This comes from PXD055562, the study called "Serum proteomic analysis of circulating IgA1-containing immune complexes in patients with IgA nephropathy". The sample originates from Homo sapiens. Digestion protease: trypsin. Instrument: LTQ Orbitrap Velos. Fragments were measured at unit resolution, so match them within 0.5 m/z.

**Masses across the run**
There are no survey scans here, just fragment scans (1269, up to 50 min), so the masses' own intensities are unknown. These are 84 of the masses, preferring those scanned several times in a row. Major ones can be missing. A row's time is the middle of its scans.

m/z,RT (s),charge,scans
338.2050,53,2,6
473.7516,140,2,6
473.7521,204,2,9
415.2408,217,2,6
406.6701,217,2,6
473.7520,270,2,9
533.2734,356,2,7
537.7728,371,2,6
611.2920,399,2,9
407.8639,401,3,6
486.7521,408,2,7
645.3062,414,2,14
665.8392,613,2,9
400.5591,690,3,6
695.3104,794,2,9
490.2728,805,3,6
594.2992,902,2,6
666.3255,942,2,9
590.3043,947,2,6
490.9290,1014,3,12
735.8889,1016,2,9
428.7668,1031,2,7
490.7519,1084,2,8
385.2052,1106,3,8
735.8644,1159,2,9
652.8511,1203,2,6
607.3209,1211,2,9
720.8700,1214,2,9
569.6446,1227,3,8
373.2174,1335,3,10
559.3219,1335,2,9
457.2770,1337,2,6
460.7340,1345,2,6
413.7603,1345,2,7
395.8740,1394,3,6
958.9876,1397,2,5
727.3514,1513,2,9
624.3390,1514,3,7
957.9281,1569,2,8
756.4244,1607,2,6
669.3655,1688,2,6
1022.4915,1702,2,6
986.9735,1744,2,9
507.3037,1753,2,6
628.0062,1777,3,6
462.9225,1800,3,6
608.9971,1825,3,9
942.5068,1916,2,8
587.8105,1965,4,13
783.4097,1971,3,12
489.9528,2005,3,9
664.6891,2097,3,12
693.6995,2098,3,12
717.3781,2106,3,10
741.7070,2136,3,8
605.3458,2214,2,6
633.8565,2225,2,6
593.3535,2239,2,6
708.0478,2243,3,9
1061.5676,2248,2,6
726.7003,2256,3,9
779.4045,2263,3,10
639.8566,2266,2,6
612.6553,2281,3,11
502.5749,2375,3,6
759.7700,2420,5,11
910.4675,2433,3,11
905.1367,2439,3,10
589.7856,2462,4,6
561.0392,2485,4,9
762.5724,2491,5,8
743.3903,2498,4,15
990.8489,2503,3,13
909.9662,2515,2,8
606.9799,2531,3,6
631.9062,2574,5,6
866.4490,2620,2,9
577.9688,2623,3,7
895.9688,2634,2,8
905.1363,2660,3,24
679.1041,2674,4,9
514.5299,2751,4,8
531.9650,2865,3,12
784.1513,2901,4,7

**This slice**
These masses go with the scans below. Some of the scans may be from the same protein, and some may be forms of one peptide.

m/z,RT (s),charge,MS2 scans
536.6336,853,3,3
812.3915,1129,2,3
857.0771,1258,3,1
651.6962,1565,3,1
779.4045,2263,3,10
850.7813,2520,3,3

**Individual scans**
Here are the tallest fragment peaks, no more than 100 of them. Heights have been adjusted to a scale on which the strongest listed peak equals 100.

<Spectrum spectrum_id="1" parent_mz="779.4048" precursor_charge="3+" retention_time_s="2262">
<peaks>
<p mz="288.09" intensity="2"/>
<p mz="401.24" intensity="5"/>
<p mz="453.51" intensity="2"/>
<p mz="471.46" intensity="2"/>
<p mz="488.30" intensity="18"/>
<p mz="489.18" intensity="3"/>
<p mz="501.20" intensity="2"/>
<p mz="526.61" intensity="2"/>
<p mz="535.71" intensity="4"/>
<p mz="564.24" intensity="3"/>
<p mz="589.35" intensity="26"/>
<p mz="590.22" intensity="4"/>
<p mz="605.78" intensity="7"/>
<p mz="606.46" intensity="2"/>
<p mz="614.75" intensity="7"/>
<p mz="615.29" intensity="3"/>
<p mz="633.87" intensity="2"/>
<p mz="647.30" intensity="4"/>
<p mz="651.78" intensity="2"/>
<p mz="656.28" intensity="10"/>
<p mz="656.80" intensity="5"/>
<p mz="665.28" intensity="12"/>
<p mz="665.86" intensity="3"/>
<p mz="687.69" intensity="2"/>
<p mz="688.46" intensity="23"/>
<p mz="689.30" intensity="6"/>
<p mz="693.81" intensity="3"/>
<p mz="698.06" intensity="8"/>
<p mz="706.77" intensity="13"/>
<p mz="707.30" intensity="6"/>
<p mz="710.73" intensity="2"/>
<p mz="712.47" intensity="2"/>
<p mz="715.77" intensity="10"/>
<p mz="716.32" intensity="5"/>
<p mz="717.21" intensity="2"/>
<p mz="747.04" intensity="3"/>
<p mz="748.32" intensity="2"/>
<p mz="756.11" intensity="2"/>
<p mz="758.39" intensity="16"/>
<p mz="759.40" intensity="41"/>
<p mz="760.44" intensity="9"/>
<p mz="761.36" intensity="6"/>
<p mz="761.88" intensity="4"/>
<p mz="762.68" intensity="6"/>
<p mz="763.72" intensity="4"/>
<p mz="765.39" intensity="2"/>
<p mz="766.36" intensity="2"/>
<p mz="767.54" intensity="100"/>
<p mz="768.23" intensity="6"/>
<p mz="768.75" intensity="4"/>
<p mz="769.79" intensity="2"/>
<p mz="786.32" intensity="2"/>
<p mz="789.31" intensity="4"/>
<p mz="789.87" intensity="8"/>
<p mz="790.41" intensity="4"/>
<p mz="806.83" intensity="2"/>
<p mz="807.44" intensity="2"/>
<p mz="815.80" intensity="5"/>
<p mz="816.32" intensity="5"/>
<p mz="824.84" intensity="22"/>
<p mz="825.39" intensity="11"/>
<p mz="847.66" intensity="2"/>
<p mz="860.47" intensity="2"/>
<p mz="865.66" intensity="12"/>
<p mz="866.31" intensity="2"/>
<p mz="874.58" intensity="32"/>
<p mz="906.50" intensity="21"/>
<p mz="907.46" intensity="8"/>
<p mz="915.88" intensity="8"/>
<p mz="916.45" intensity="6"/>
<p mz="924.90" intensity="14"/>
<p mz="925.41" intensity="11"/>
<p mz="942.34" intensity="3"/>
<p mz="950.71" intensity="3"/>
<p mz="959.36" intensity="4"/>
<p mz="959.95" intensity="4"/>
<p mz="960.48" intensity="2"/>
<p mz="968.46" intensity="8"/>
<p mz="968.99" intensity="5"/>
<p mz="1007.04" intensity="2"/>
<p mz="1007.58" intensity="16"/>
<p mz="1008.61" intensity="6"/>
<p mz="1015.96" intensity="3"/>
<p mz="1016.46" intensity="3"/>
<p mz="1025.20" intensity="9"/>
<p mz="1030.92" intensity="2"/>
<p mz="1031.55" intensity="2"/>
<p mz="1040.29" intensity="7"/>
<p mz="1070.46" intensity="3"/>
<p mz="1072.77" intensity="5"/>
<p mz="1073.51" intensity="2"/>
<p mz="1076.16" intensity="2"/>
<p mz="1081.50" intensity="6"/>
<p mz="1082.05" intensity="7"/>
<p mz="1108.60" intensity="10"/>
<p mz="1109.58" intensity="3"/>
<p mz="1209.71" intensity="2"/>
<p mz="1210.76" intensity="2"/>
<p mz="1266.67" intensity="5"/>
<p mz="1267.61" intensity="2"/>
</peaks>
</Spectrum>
Interpreted peaks: y2 = 288.09, y3 = 401.24, y4 = 488.30, y5 = 589.35, y6 = 688.46, y7 = 759.40, y8 = 906.50, y9 = 1007.58, y10 = 1108.60, y11 = 1209.71, y12 = 1266.67, y13²⁺ = 698.06, b6 = 758.39, b8 = 942.34, b9 = 1070.46, b10²⁺ = 564.24, b11²⁺ = 614.75, b12²⁺ = 665.28, b13²⁺ = 715.77, b14²⁺ = 789.31, b15²⁺ = 824.84, b16²⁺ = 874.58, b17²⁺ = 924.90, b18²⁺ = 968.46, b19²⁺ = 1025.20, b20²⁺ = 1081.50, b12-H2O²⁺ = 656.28, b13-H2O²⁺ = 706.77, b16-H2O²⁺ = 865.66, y4 M+1 = 489.18, y5 M+1 = 590.22, y6 M+1 = 689.30, y7 M+1 = 760.44, y8 M+1 = 907.46, y9 M+1 = 1008.61, y12 M+1 = 1267.61
Best match: WASRQEPSQGTTTFAVTSILR
P(correct): 99%
Source protein: Immunoglobulin heavy constant alpha 1 (IGHA1, P01876)

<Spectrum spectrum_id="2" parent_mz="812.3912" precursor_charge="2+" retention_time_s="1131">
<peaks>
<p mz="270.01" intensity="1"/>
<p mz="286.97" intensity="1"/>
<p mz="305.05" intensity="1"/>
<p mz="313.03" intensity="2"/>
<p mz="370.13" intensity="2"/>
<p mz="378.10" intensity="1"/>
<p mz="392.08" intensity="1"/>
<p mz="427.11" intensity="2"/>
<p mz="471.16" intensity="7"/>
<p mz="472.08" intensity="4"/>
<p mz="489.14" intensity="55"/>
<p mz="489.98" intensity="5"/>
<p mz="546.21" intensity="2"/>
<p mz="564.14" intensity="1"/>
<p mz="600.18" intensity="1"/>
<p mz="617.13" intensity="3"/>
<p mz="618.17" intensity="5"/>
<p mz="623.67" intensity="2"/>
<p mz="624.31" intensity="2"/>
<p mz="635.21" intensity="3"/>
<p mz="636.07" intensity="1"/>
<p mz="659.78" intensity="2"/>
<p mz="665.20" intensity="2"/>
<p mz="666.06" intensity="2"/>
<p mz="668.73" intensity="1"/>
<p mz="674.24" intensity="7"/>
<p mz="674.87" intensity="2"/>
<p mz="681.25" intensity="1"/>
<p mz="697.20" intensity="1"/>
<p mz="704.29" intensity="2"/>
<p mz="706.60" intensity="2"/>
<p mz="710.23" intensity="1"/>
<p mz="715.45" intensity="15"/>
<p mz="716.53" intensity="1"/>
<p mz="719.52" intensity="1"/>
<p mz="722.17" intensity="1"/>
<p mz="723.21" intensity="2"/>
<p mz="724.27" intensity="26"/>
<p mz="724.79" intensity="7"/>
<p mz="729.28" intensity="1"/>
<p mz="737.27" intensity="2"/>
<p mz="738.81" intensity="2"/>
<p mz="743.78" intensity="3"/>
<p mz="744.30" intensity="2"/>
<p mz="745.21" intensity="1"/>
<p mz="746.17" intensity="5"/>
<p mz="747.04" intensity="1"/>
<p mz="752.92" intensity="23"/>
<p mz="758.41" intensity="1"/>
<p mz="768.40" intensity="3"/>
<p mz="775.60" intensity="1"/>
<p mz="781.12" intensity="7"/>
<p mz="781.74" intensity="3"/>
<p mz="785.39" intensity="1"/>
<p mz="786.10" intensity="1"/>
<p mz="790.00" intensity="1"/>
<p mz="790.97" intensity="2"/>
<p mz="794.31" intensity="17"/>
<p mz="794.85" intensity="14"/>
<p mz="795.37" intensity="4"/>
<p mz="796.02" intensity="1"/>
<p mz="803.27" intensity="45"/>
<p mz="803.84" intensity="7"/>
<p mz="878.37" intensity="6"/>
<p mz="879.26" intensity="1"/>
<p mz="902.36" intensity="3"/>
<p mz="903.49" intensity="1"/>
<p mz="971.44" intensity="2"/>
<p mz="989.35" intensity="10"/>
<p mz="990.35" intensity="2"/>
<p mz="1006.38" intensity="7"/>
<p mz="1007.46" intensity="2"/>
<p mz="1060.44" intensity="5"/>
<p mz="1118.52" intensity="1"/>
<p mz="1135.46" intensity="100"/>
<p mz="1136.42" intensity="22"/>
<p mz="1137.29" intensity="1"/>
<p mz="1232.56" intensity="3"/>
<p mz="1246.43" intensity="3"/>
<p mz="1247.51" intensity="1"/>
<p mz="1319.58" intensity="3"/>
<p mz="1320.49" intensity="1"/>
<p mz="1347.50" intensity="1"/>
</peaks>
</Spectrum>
Interpreted peaks: y5 = 489.14, y6 = 618.17, y7 = 746.17, y8 = 902.36, y9 = 989.35, y10 = 1060.44, y11 = 1246.43, y12²⁺ = 674.24, b5 = 635.21, b7 = 878.37, b8 = 1006.38, b9 = 1135.46, b10 = 1232.56, b11 = 1319.58, b12²⁺ = 724.27, b13²⁺ = 752.92, y5-H2O = 471.16, y12-H2O²⁺ = 665.20, b4-H2O = 546.21, b5-H2O = 617.13, b12-H2O²⁺ = 715.45, precursor-H2O²⁺ = 803.27, y5 M+1 = 489.98, b5 M+1 = 636.07, y7 M+1 = 747.04, b7 M+1 = 879.26, y8 M+1 = 903.49, y9 M+1 = 990.35, b8 M+1 = 1007.46, b9 M+1 = 1136.42, y11 M+1 = 1247.51, b11 M+1 = 1320.49
Best match: YLTWASRQEPSQGT
P(correct): 99%
Source protein: Immunoglobulin heavy constant alpha 1 (IGHA1, P01876) (or a close relative)

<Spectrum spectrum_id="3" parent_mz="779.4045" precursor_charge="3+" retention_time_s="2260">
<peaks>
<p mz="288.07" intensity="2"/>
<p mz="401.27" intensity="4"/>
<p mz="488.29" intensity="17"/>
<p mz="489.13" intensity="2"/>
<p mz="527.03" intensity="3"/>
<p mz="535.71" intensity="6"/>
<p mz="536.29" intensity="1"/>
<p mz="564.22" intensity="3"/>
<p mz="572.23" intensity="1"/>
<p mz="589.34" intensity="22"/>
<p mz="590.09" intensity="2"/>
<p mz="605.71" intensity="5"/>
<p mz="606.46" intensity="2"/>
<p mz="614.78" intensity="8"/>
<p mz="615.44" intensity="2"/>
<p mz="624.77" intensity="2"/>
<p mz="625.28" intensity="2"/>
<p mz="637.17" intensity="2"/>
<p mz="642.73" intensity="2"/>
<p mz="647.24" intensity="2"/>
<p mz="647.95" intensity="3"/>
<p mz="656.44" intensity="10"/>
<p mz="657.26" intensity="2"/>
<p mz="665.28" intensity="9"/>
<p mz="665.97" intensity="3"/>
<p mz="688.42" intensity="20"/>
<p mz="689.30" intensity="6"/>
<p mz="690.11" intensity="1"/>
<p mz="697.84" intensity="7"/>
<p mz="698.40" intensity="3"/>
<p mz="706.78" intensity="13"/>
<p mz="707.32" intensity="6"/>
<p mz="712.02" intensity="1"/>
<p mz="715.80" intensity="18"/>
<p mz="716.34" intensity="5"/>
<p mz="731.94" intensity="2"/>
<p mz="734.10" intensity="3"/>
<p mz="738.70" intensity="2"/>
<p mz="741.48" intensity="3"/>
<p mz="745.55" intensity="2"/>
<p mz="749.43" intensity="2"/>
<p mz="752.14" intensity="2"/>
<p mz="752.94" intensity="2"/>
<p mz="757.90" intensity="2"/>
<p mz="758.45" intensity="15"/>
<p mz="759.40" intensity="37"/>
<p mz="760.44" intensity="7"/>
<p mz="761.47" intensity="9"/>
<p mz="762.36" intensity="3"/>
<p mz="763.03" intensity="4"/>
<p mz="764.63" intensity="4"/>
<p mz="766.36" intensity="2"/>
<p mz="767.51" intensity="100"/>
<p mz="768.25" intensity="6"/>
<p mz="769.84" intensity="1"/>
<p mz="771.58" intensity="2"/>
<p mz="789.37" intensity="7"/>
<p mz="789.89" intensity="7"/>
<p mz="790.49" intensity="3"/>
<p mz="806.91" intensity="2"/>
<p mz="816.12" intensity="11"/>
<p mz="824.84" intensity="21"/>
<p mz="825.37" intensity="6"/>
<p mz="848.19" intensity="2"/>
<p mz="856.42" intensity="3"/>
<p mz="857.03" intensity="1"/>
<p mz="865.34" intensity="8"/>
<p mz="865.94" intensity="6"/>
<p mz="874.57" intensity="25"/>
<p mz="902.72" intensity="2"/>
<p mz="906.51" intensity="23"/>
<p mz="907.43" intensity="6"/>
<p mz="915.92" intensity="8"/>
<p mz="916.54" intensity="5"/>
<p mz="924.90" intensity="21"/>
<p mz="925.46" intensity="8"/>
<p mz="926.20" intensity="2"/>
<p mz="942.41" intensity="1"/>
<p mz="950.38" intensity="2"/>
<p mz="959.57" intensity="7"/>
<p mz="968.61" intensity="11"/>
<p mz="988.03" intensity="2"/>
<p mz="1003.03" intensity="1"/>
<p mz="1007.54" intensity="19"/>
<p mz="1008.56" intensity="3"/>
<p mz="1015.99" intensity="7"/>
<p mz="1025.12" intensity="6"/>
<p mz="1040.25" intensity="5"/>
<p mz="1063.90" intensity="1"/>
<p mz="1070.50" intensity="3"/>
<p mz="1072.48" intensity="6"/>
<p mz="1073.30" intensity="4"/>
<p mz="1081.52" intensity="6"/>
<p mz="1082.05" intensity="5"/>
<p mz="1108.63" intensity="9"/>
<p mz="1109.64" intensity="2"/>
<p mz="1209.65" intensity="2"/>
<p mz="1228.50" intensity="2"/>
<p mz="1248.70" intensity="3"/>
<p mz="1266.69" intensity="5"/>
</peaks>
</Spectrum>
Same precursor as scan 1 and at about the same time. The peaks in common include scan 1's y6, y7, y8, y9, y10, y11, y12 and y13²⁺.
Interpreted peaks: y3 = 401.27, y4 = 488.29, y5 = 589.34, y6 = 688.42, y7 = 759.40, y8 = 906.51, y9 = 1007.54, y10 = 1108.63, y11 = 1209.65, y12 = 1266.69, y13²⁺ = 697.84, y19²⁺ = 1040.25, b6 = 758.45, b9 = 1070.50, b9²⁺ = 535.71, b10²⁺ = 564.22, b11 = 1228.50, b11²⁺ = 614.78, b12²⁺ = 665.28, b13²⁺ = 715.80, b14²⁺ = 789.37, b15²⁺ = 824.84, b16²⁺ = 874.57, b17²⁺ = 924.90, b18²⁺ = 968.61, b19²⁺ = 1025.12, b20²⁺ = 1081.52, y12-H2O = 1248.70, b12-H2O²⁺ = 656.44, b13-H2O²⁺ = 706.78, b15-H2O²⁺ = 816.12, b16-H2O²⁺ = 865.34, b17-H2O²⁺ = 915.92, y4 M+1 = 489.13, y6 M+1 = 689.30, y7 M+1 = 760.44, y8 M+1 = 907.43, y9 M+1 = 1008.56, y10 M+1 = 1109.64
Best match: WASRQEPSQGTTTFAVTSILR
P(correct): 99%
Source protein: Immunoglobulin heavy constant alpha 1 (IGHA1, P01876)

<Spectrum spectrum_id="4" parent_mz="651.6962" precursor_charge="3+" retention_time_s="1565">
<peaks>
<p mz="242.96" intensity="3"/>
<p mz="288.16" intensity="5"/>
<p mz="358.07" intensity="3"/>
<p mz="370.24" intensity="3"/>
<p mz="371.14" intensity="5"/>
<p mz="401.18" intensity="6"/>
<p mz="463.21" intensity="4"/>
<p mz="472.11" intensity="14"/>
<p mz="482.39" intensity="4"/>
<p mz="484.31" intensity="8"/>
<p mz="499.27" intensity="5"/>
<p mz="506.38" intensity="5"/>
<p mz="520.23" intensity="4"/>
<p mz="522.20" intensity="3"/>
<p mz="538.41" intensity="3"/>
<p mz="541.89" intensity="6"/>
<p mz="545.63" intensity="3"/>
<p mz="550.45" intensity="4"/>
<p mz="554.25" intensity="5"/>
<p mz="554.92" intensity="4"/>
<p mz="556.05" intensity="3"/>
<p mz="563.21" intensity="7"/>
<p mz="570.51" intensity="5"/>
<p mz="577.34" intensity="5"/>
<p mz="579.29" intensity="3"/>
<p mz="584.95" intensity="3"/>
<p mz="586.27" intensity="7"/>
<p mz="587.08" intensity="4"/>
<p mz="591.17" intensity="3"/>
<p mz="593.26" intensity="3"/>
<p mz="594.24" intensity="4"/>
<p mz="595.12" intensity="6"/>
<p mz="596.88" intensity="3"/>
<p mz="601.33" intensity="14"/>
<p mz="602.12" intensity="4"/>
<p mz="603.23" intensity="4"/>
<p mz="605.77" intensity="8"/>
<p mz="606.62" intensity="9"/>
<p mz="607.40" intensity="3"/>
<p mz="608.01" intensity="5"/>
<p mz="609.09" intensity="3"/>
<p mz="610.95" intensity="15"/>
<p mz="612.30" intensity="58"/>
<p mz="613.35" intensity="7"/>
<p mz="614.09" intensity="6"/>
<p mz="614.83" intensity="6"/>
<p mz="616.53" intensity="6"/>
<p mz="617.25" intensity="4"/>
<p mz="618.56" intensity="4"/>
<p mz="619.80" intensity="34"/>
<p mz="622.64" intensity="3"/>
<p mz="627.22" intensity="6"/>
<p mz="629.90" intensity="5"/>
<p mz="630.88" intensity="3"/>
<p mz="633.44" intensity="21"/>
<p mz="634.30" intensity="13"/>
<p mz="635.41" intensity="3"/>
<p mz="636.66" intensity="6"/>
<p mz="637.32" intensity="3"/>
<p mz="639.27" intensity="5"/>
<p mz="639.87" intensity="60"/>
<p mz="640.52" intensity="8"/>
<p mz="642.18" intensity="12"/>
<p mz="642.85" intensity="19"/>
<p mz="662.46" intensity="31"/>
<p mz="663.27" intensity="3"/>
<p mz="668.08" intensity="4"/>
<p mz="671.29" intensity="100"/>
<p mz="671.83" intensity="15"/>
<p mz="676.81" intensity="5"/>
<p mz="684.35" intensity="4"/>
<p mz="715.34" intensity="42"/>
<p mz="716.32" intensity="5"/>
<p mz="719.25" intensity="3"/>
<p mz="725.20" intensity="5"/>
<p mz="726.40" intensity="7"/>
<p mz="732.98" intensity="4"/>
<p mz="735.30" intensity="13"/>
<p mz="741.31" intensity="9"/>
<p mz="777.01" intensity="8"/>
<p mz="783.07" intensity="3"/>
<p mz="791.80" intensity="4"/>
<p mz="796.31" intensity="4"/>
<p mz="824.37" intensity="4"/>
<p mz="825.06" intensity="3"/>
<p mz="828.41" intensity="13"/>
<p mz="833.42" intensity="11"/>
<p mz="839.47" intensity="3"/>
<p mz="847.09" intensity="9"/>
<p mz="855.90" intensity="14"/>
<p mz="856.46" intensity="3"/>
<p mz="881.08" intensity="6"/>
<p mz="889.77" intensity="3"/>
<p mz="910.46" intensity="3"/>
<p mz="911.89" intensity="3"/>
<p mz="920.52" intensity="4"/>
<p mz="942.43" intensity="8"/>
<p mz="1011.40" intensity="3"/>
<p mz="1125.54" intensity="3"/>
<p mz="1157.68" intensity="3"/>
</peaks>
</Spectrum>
Interpreted peaks: y2 = 288.16, y3 = 401.18, y5 = 601.33, y6 = 715.34, y7 = 828.41, y8 = 942.43, y9²⁺ = 522.20, y11²⁺ = 579.29, y13²⁺ = 671.29, y14²⁺ = 735.30, y16²⁺ = 855.90, b3 = 371.14, b4 = 484.31, b5 = 612.30, b7 = 796.31, b9 = 910.46, b10 = 1011.40, b11 = 1125.54, b12²⁺ = 619.80, b13²⁺ = 676.81, b14²⁺ = 741.31, b15²⁺ = 777.01, b16²⁺ = 833.42, y13-H2O²⁺ = 662.46, y16-H2O²⁺ = 847.09, b12-H2O²⁺ = 610.95, y4 or y8²⁺ = 472.11, b5 M+1 = 613.35, y6 M+1 = 716.32
Best match: IEKIQPSGGTNINEALLR
P(correct): 99%
Source protein: Inter-alpha-trypsin inhibitor heavy chain H2 (ITIH2, P19823)

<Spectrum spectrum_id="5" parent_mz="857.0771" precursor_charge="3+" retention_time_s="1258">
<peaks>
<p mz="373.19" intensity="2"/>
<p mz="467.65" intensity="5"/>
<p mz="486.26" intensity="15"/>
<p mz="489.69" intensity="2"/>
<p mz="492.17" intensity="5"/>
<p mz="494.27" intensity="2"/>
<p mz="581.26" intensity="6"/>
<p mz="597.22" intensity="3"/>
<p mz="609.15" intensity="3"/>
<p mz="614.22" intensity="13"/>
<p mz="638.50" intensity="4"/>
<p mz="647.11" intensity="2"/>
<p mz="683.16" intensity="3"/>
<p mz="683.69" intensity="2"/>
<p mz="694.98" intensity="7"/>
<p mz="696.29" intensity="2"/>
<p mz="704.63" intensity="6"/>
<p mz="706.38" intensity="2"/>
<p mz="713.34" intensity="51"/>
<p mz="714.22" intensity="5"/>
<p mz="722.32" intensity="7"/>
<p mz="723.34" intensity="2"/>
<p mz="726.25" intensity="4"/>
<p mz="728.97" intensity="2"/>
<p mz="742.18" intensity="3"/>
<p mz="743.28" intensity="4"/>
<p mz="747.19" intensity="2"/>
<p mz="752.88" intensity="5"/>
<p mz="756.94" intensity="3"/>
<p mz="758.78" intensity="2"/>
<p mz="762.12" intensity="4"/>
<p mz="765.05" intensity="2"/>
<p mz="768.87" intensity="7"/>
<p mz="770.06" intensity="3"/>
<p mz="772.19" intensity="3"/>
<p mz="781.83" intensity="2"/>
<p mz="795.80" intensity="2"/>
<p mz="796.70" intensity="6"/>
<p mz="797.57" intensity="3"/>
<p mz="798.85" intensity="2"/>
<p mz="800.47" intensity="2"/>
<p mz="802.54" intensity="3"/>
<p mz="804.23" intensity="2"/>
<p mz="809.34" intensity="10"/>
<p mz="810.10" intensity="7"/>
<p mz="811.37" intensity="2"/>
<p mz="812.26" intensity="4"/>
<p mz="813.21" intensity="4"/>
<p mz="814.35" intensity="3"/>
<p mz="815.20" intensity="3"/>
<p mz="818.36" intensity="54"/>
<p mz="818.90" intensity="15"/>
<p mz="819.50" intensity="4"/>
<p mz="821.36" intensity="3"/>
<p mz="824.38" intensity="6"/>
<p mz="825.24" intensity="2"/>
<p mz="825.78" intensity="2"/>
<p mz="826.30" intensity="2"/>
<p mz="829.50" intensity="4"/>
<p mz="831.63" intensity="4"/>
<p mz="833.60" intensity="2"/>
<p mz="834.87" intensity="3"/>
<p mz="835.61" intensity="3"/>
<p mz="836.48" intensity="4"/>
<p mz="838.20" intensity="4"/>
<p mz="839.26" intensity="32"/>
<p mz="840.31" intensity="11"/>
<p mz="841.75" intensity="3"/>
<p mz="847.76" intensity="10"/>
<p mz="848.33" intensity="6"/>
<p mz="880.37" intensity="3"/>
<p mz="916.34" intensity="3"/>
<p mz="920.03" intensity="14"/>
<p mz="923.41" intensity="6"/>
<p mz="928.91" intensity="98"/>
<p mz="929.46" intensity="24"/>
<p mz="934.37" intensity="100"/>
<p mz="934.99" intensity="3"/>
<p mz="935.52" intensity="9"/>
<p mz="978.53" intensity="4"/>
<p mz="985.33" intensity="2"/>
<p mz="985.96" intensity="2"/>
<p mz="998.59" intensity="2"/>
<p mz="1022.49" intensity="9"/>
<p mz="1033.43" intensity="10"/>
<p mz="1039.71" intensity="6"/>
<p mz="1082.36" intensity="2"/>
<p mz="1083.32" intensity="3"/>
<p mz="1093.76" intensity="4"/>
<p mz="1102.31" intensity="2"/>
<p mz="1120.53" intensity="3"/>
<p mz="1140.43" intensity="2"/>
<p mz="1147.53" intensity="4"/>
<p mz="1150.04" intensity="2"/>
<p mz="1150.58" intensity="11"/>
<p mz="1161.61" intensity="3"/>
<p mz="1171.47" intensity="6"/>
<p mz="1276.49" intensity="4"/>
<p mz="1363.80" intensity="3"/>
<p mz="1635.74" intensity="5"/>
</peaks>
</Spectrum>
Interpreted peaks: y4 = 492.17, y6 = 722.32, y8 = 934.37, y9 = 1033.43, y10 = 1161.61, y11 = 1276.49, y16²⁺ = 880.37, y17²⁺ = 928.91, y21²⁺ = 1171.47, b6 = 713.34, b9 = 978.53, b14²⁺ = 768.87, b15 = 1635.74, b15²⁺ = 818.36, b21²⁺ = 1147.53, y8-H2O = 916.34, y17-H2O²⁺ = 920.03, b15-H2O²⁺ = 809.34, b6 M+1 = 714.22, y6 M+1 = 723.34
Best match: VQKEDIPPADLSDQVPDTESETR
P(correct): 99%
Source protein: Complement C3 (C3, P01024)

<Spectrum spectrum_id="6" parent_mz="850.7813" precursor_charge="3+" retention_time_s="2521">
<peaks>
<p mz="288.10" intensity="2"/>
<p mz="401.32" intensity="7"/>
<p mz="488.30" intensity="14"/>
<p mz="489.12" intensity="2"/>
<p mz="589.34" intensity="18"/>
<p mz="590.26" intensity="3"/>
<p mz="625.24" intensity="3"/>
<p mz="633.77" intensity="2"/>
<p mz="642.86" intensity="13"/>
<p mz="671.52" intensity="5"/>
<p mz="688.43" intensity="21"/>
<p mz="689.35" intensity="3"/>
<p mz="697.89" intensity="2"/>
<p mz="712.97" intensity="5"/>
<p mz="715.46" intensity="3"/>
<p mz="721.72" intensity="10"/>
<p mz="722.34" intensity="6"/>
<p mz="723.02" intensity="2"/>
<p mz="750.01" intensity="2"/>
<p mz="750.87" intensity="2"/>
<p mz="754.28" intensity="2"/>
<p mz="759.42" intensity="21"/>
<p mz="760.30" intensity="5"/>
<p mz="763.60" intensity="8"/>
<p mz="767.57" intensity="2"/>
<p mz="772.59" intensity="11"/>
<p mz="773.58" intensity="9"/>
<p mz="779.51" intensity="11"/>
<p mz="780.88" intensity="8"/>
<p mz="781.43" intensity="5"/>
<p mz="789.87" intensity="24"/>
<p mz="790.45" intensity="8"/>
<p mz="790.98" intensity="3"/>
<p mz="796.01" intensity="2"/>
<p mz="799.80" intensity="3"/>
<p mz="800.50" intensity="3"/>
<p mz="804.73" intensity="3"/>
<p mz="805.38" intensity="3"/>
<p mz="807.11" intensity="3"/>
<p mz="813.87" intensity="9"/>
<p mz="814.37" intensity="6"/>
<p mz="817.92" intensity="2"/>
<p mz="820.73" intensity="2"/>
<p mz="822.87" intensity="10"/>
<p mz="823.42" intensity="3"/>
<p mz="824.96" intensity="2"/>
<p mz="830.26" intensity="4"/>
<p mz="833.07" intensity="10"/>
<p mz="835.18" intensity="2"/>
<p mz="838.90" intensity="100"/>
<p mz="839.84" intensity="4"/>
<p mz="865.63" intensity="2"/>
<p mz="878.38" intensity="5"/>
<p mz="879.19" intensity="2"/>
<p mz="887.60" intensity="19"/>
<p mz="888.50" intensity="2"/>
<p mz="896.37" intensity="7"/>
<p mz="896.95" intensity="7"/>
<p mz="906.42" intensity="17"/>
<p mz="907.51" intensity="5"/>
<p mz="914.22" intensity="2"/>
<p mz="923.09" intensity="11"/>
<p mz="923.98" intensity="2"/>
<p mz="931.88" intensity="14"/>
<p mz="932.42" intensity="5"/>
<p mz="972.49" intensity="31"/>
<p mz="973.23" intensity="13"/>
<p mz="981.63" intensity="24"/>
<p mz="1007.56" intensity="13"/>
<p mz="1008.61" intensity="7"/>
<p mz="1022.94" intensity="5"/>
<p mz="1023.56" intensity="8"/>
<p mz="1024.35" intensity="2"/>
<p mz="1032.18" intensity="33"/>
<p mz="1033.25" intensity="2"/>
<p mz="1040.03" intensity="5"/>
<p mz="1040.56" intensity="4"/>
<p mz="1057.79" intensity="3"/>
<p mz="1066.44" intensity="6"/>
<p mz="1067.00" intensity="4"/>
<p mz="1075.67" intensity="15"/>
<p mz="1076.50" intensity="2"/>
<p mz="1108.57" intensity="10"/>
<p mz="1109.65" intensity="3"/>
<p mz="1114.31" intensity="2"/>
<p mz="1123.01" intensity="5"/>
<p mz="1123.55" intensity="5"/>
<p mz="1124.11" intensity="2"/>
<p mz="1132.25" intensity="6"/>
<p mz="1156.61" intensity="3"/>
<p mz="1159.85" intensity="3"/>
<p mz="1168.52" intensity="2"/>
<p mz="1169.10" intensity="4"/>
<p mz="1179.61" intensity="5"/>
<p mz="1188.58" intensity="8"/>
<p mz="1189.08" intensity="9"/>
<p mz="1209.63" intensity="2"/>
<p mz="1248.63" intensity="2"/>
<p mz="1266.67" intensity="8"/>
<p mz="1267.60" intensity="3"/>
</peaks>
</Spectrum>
Relative to scan 1, the neutral mass is about 214.13 Da heavier. The peaks in common include that scan's y6, y7, y8, y9, y10, y11, y12 and y13²⁺. Shifted by that mass, divided by the ion's charge: scan 1's b6 to 972.49 (b8 here), b8 to 1156.61 (b10 here), b11²⁺ to 721.72 (b13²⁺ here), b12²⁺ to 772.59 (b14²⁺ here), b13²⁺ to 822.87 (b15²⁺ here).
Interpreted peaks: y4 = 488.30, y5 = 589.34, y6 = 688.43, y7 = 759.42, y8 = 906.42, y9 = 1007.56, y10 = 1108.57, y11 = 1209.63, y12 = 1266.67, y13²⁺ = 697.89, y15²⁺ = 789.87, y19²⁺ = 1040.03, y21³⁺ = 779.51, b6 = 715.46, b8 = 972.49, b10 = 1156.61, b11²⁺ = 642.86, b13²⁺ = 721.72, b14²⁺ = 772.59, b15²⁺ = 822.87, b16²⁺ = 896.37, b17²⁺ = 931.88, b18²⁺ = 981.63, b19²⁺ = 1032.18, b22²⁺ = 1189.08, y15-H2O²⁺ = 780.88, b15-H2O²⁺ = 813.87, b16-H2O²⁺ = 887.60, b17-H2O²⁺ = 923.09, y20²⁺ or b20²⁺ = 1075.67, y4 M+1 = 489.12, y5 M+1 = 590.26, y6 M+1 = 689.35, y7 M+1 = 760.30, y8 M+1 = 907.51, y9 M+1 = 1008.61, y10 M+1 = 1109.65
Best match: LTWASRQEPSQGTTTFAVTSILR
P(correct): 99%
Source protein: Immunoglobulin heavy constant alpha 1 (IGHA1, P01876)

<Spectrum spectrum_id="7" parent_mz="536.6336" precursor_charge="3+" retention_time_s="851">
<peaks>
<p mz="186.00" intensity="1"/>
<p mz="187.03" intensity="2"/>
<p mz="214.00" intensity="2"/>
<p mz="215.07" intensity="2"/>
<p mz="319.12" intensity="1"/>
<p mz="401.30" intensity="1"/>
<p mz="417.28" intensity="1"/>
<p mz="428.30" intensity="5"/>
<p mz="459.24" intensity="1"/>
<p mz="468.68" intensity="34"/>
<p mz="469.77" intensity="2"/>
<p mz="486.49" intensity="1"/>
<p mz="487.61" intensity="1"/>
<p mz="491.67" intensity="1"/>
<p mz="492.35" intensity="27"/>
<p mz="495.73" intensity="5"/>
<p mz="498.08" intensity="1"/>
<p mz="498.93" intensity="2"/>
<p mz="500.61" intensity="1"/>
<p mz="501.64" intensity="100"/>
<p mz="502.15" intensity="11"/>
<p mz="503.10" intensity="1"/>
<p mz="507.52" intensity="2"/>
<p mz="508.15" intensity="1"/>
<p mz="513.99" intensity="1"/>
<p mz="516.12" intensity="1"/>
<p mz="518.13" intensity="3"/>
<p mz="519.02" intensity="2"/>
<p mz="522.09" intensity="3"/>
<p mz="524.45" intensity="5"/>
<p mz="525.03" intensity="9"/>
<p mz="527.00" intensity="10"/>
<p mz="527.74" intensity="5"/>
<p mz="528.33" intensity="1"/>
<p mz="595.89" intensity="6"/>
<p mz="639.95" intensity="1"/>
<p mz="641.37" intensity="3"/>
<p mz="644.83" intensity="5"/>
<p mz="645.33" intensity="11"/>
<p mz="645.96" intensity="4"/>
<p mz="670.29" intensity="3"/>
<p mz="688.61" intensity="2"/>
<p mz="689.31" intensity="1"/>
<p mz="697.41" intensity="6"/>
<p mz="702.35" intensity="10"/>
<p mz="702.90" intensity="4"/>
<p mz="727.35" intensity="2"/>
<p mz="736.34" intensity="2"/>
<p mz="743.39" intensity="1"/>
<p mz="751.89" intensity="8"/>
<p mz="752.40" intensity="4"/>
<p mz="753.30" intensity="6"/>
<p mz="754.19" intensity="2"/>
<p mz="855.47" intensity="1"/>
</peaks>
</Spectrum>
Interpreted peaks: y7 = 753.30, y13²⁺ = 697.41, b6 = 670.29, b8²⁺ = 428.30, b10²⁺ = 527.00, b11²⁺ = 595.89, b12²⁺ = 645.33, b13²⁺ = 702.35, b13³⁺ = 468.68, b14²⁺ = 751.89, b14³⁺ = 501.64, y7 M+1 = 754.19
Best match: TIDRLAGKPTHVNVS
P(correct): 99%
Source protein: Isoform 1 of Immunoglobulin heavy constant alpha 1 (IGHA1, P01876-1) (or a close relative)

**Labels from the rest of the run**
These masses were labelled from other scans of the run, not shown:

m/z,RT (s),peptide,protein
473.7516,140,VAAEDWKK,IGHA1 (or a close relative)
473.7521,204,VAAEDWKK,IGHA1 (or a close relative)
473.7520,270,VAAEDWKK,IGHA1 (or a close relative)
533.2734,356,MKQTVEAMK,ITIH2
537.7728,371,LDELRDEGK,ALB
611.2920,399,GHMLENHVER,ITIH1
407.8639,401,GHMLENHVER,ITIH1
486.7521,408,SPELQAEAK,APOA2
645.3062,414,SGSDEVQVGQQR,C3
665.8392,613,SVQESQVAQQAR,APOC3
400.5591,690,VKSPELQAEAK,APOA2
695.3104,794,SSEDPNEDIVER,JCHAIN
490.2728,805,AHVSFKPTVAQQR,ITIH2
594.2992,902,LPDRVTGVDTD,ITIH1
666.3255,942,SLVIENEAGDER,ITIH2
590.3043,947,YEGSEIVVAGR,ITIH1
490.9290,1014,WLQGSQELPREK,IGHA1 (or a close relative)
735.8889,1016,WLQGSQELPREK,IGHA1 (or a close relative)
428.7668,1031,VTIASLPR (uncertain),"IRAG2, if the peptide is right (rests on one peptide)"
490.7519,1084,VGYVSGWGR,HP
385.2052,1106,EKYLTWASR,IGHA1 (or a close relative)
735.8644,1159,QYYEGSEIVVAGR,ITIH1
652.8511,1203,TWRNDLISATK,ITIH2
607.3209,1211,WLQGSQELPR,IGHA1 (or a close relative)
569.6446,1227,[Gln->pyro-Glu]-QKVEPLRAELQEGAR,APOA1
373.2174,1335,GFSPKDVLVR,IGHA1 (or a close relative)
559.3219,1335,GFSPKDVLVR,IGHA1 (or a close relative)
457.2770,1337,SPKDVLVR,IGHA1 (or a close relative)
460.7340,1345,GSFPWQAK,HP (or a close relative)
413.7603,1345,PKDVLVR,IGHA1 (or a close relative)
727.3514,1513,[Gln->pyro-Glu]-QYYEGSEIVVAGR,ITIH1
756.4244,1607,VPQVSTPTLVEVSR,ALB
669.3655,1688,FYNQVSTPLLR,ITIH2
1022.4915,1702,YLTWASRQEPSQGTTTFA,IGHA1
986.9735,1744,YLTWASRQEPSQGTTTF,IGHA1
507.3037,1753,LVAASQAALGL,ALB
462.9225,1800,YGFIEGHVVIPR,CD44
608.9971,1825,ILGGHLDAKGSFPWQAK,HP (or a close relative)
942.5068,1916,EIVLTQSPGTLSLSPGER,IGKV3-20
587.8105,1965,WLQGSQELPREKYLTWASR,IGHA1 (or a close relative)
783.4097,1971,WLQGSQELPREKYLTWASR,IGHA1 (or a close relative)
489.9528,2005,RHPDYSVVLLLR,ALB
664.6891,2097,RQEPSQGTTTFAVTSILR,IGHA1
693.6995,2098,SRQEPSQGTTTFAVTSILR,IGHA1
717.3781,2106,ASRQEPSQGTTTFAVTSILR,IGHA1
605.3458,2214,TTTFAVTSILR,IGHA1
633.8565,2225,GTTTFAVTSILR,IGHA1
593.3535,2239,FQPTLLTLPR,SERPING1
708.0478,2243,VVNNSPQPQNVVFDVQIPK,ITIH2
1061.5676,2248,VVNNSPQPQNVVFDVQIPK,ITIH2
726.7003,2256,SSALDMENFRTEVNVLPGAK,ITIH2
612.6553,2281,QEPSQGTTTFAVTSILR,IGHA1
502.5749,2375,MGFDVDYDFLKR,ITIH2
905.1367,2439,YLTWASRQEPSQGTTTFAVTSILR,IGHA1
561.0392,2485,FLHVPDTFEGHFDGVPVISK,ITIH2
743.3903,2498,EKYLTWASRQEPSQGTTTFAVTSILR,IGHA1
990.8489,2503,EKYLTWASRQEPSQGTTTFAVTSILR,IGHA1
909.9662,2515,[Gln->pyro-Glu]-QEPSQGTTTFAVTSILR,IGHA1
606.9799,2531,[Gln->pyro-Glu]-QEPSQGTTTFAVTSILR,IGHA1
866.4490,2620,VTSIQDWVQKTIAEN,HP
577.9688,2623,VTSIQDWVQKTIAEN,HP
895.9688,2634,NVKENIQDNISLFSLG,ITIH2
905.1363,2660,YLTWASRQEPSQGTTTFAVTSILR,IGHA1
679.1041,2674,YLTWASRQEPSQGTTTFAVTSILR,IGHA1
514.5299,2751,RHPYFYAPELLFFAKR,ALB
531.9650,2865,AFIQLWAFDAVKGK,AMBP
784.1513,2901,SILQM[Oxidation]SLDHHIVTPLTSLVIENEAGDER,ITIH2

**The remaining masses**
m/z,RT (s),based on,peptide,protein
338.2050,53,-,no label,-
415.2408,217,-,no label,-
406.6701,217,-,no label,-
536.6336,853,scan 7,TIDRLAGKPTHVNVS,IGHA1 (or a close relative)
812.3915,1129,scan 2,YLTWASRQEPSQGT,IGHA1 (or a close relative)
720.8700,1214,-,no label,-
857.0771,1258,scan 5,VQKEDIPPADLSDQVPDTESETR,C3
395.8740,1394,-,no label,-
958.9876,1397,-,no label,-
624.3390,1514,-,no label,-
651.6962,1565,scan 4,IEKIQPSGGTNINEALLR,ITIH2
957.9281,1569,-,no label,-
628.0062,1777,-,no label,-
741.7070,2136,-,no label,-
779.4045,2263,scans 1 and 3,WASRQEPSQGTTTFAVTSILR,IGHA1
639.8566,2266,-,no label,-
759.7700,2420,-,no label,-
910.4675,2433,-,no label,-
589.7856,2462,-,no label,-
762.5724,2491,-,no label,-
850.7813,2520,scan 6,LTWASRQEPSQGTTTFAVTSILR,IGHA1
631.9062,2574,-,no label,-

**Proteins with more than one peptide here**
- Scans 1, 2, 3 and 6: 3 peptides of Immunoglobulin heavy constant alpha 1 (IGHA1, P01876). These scans cover residues 276-299 of its 398 residues. 1 of the peptides could also come from a close relative.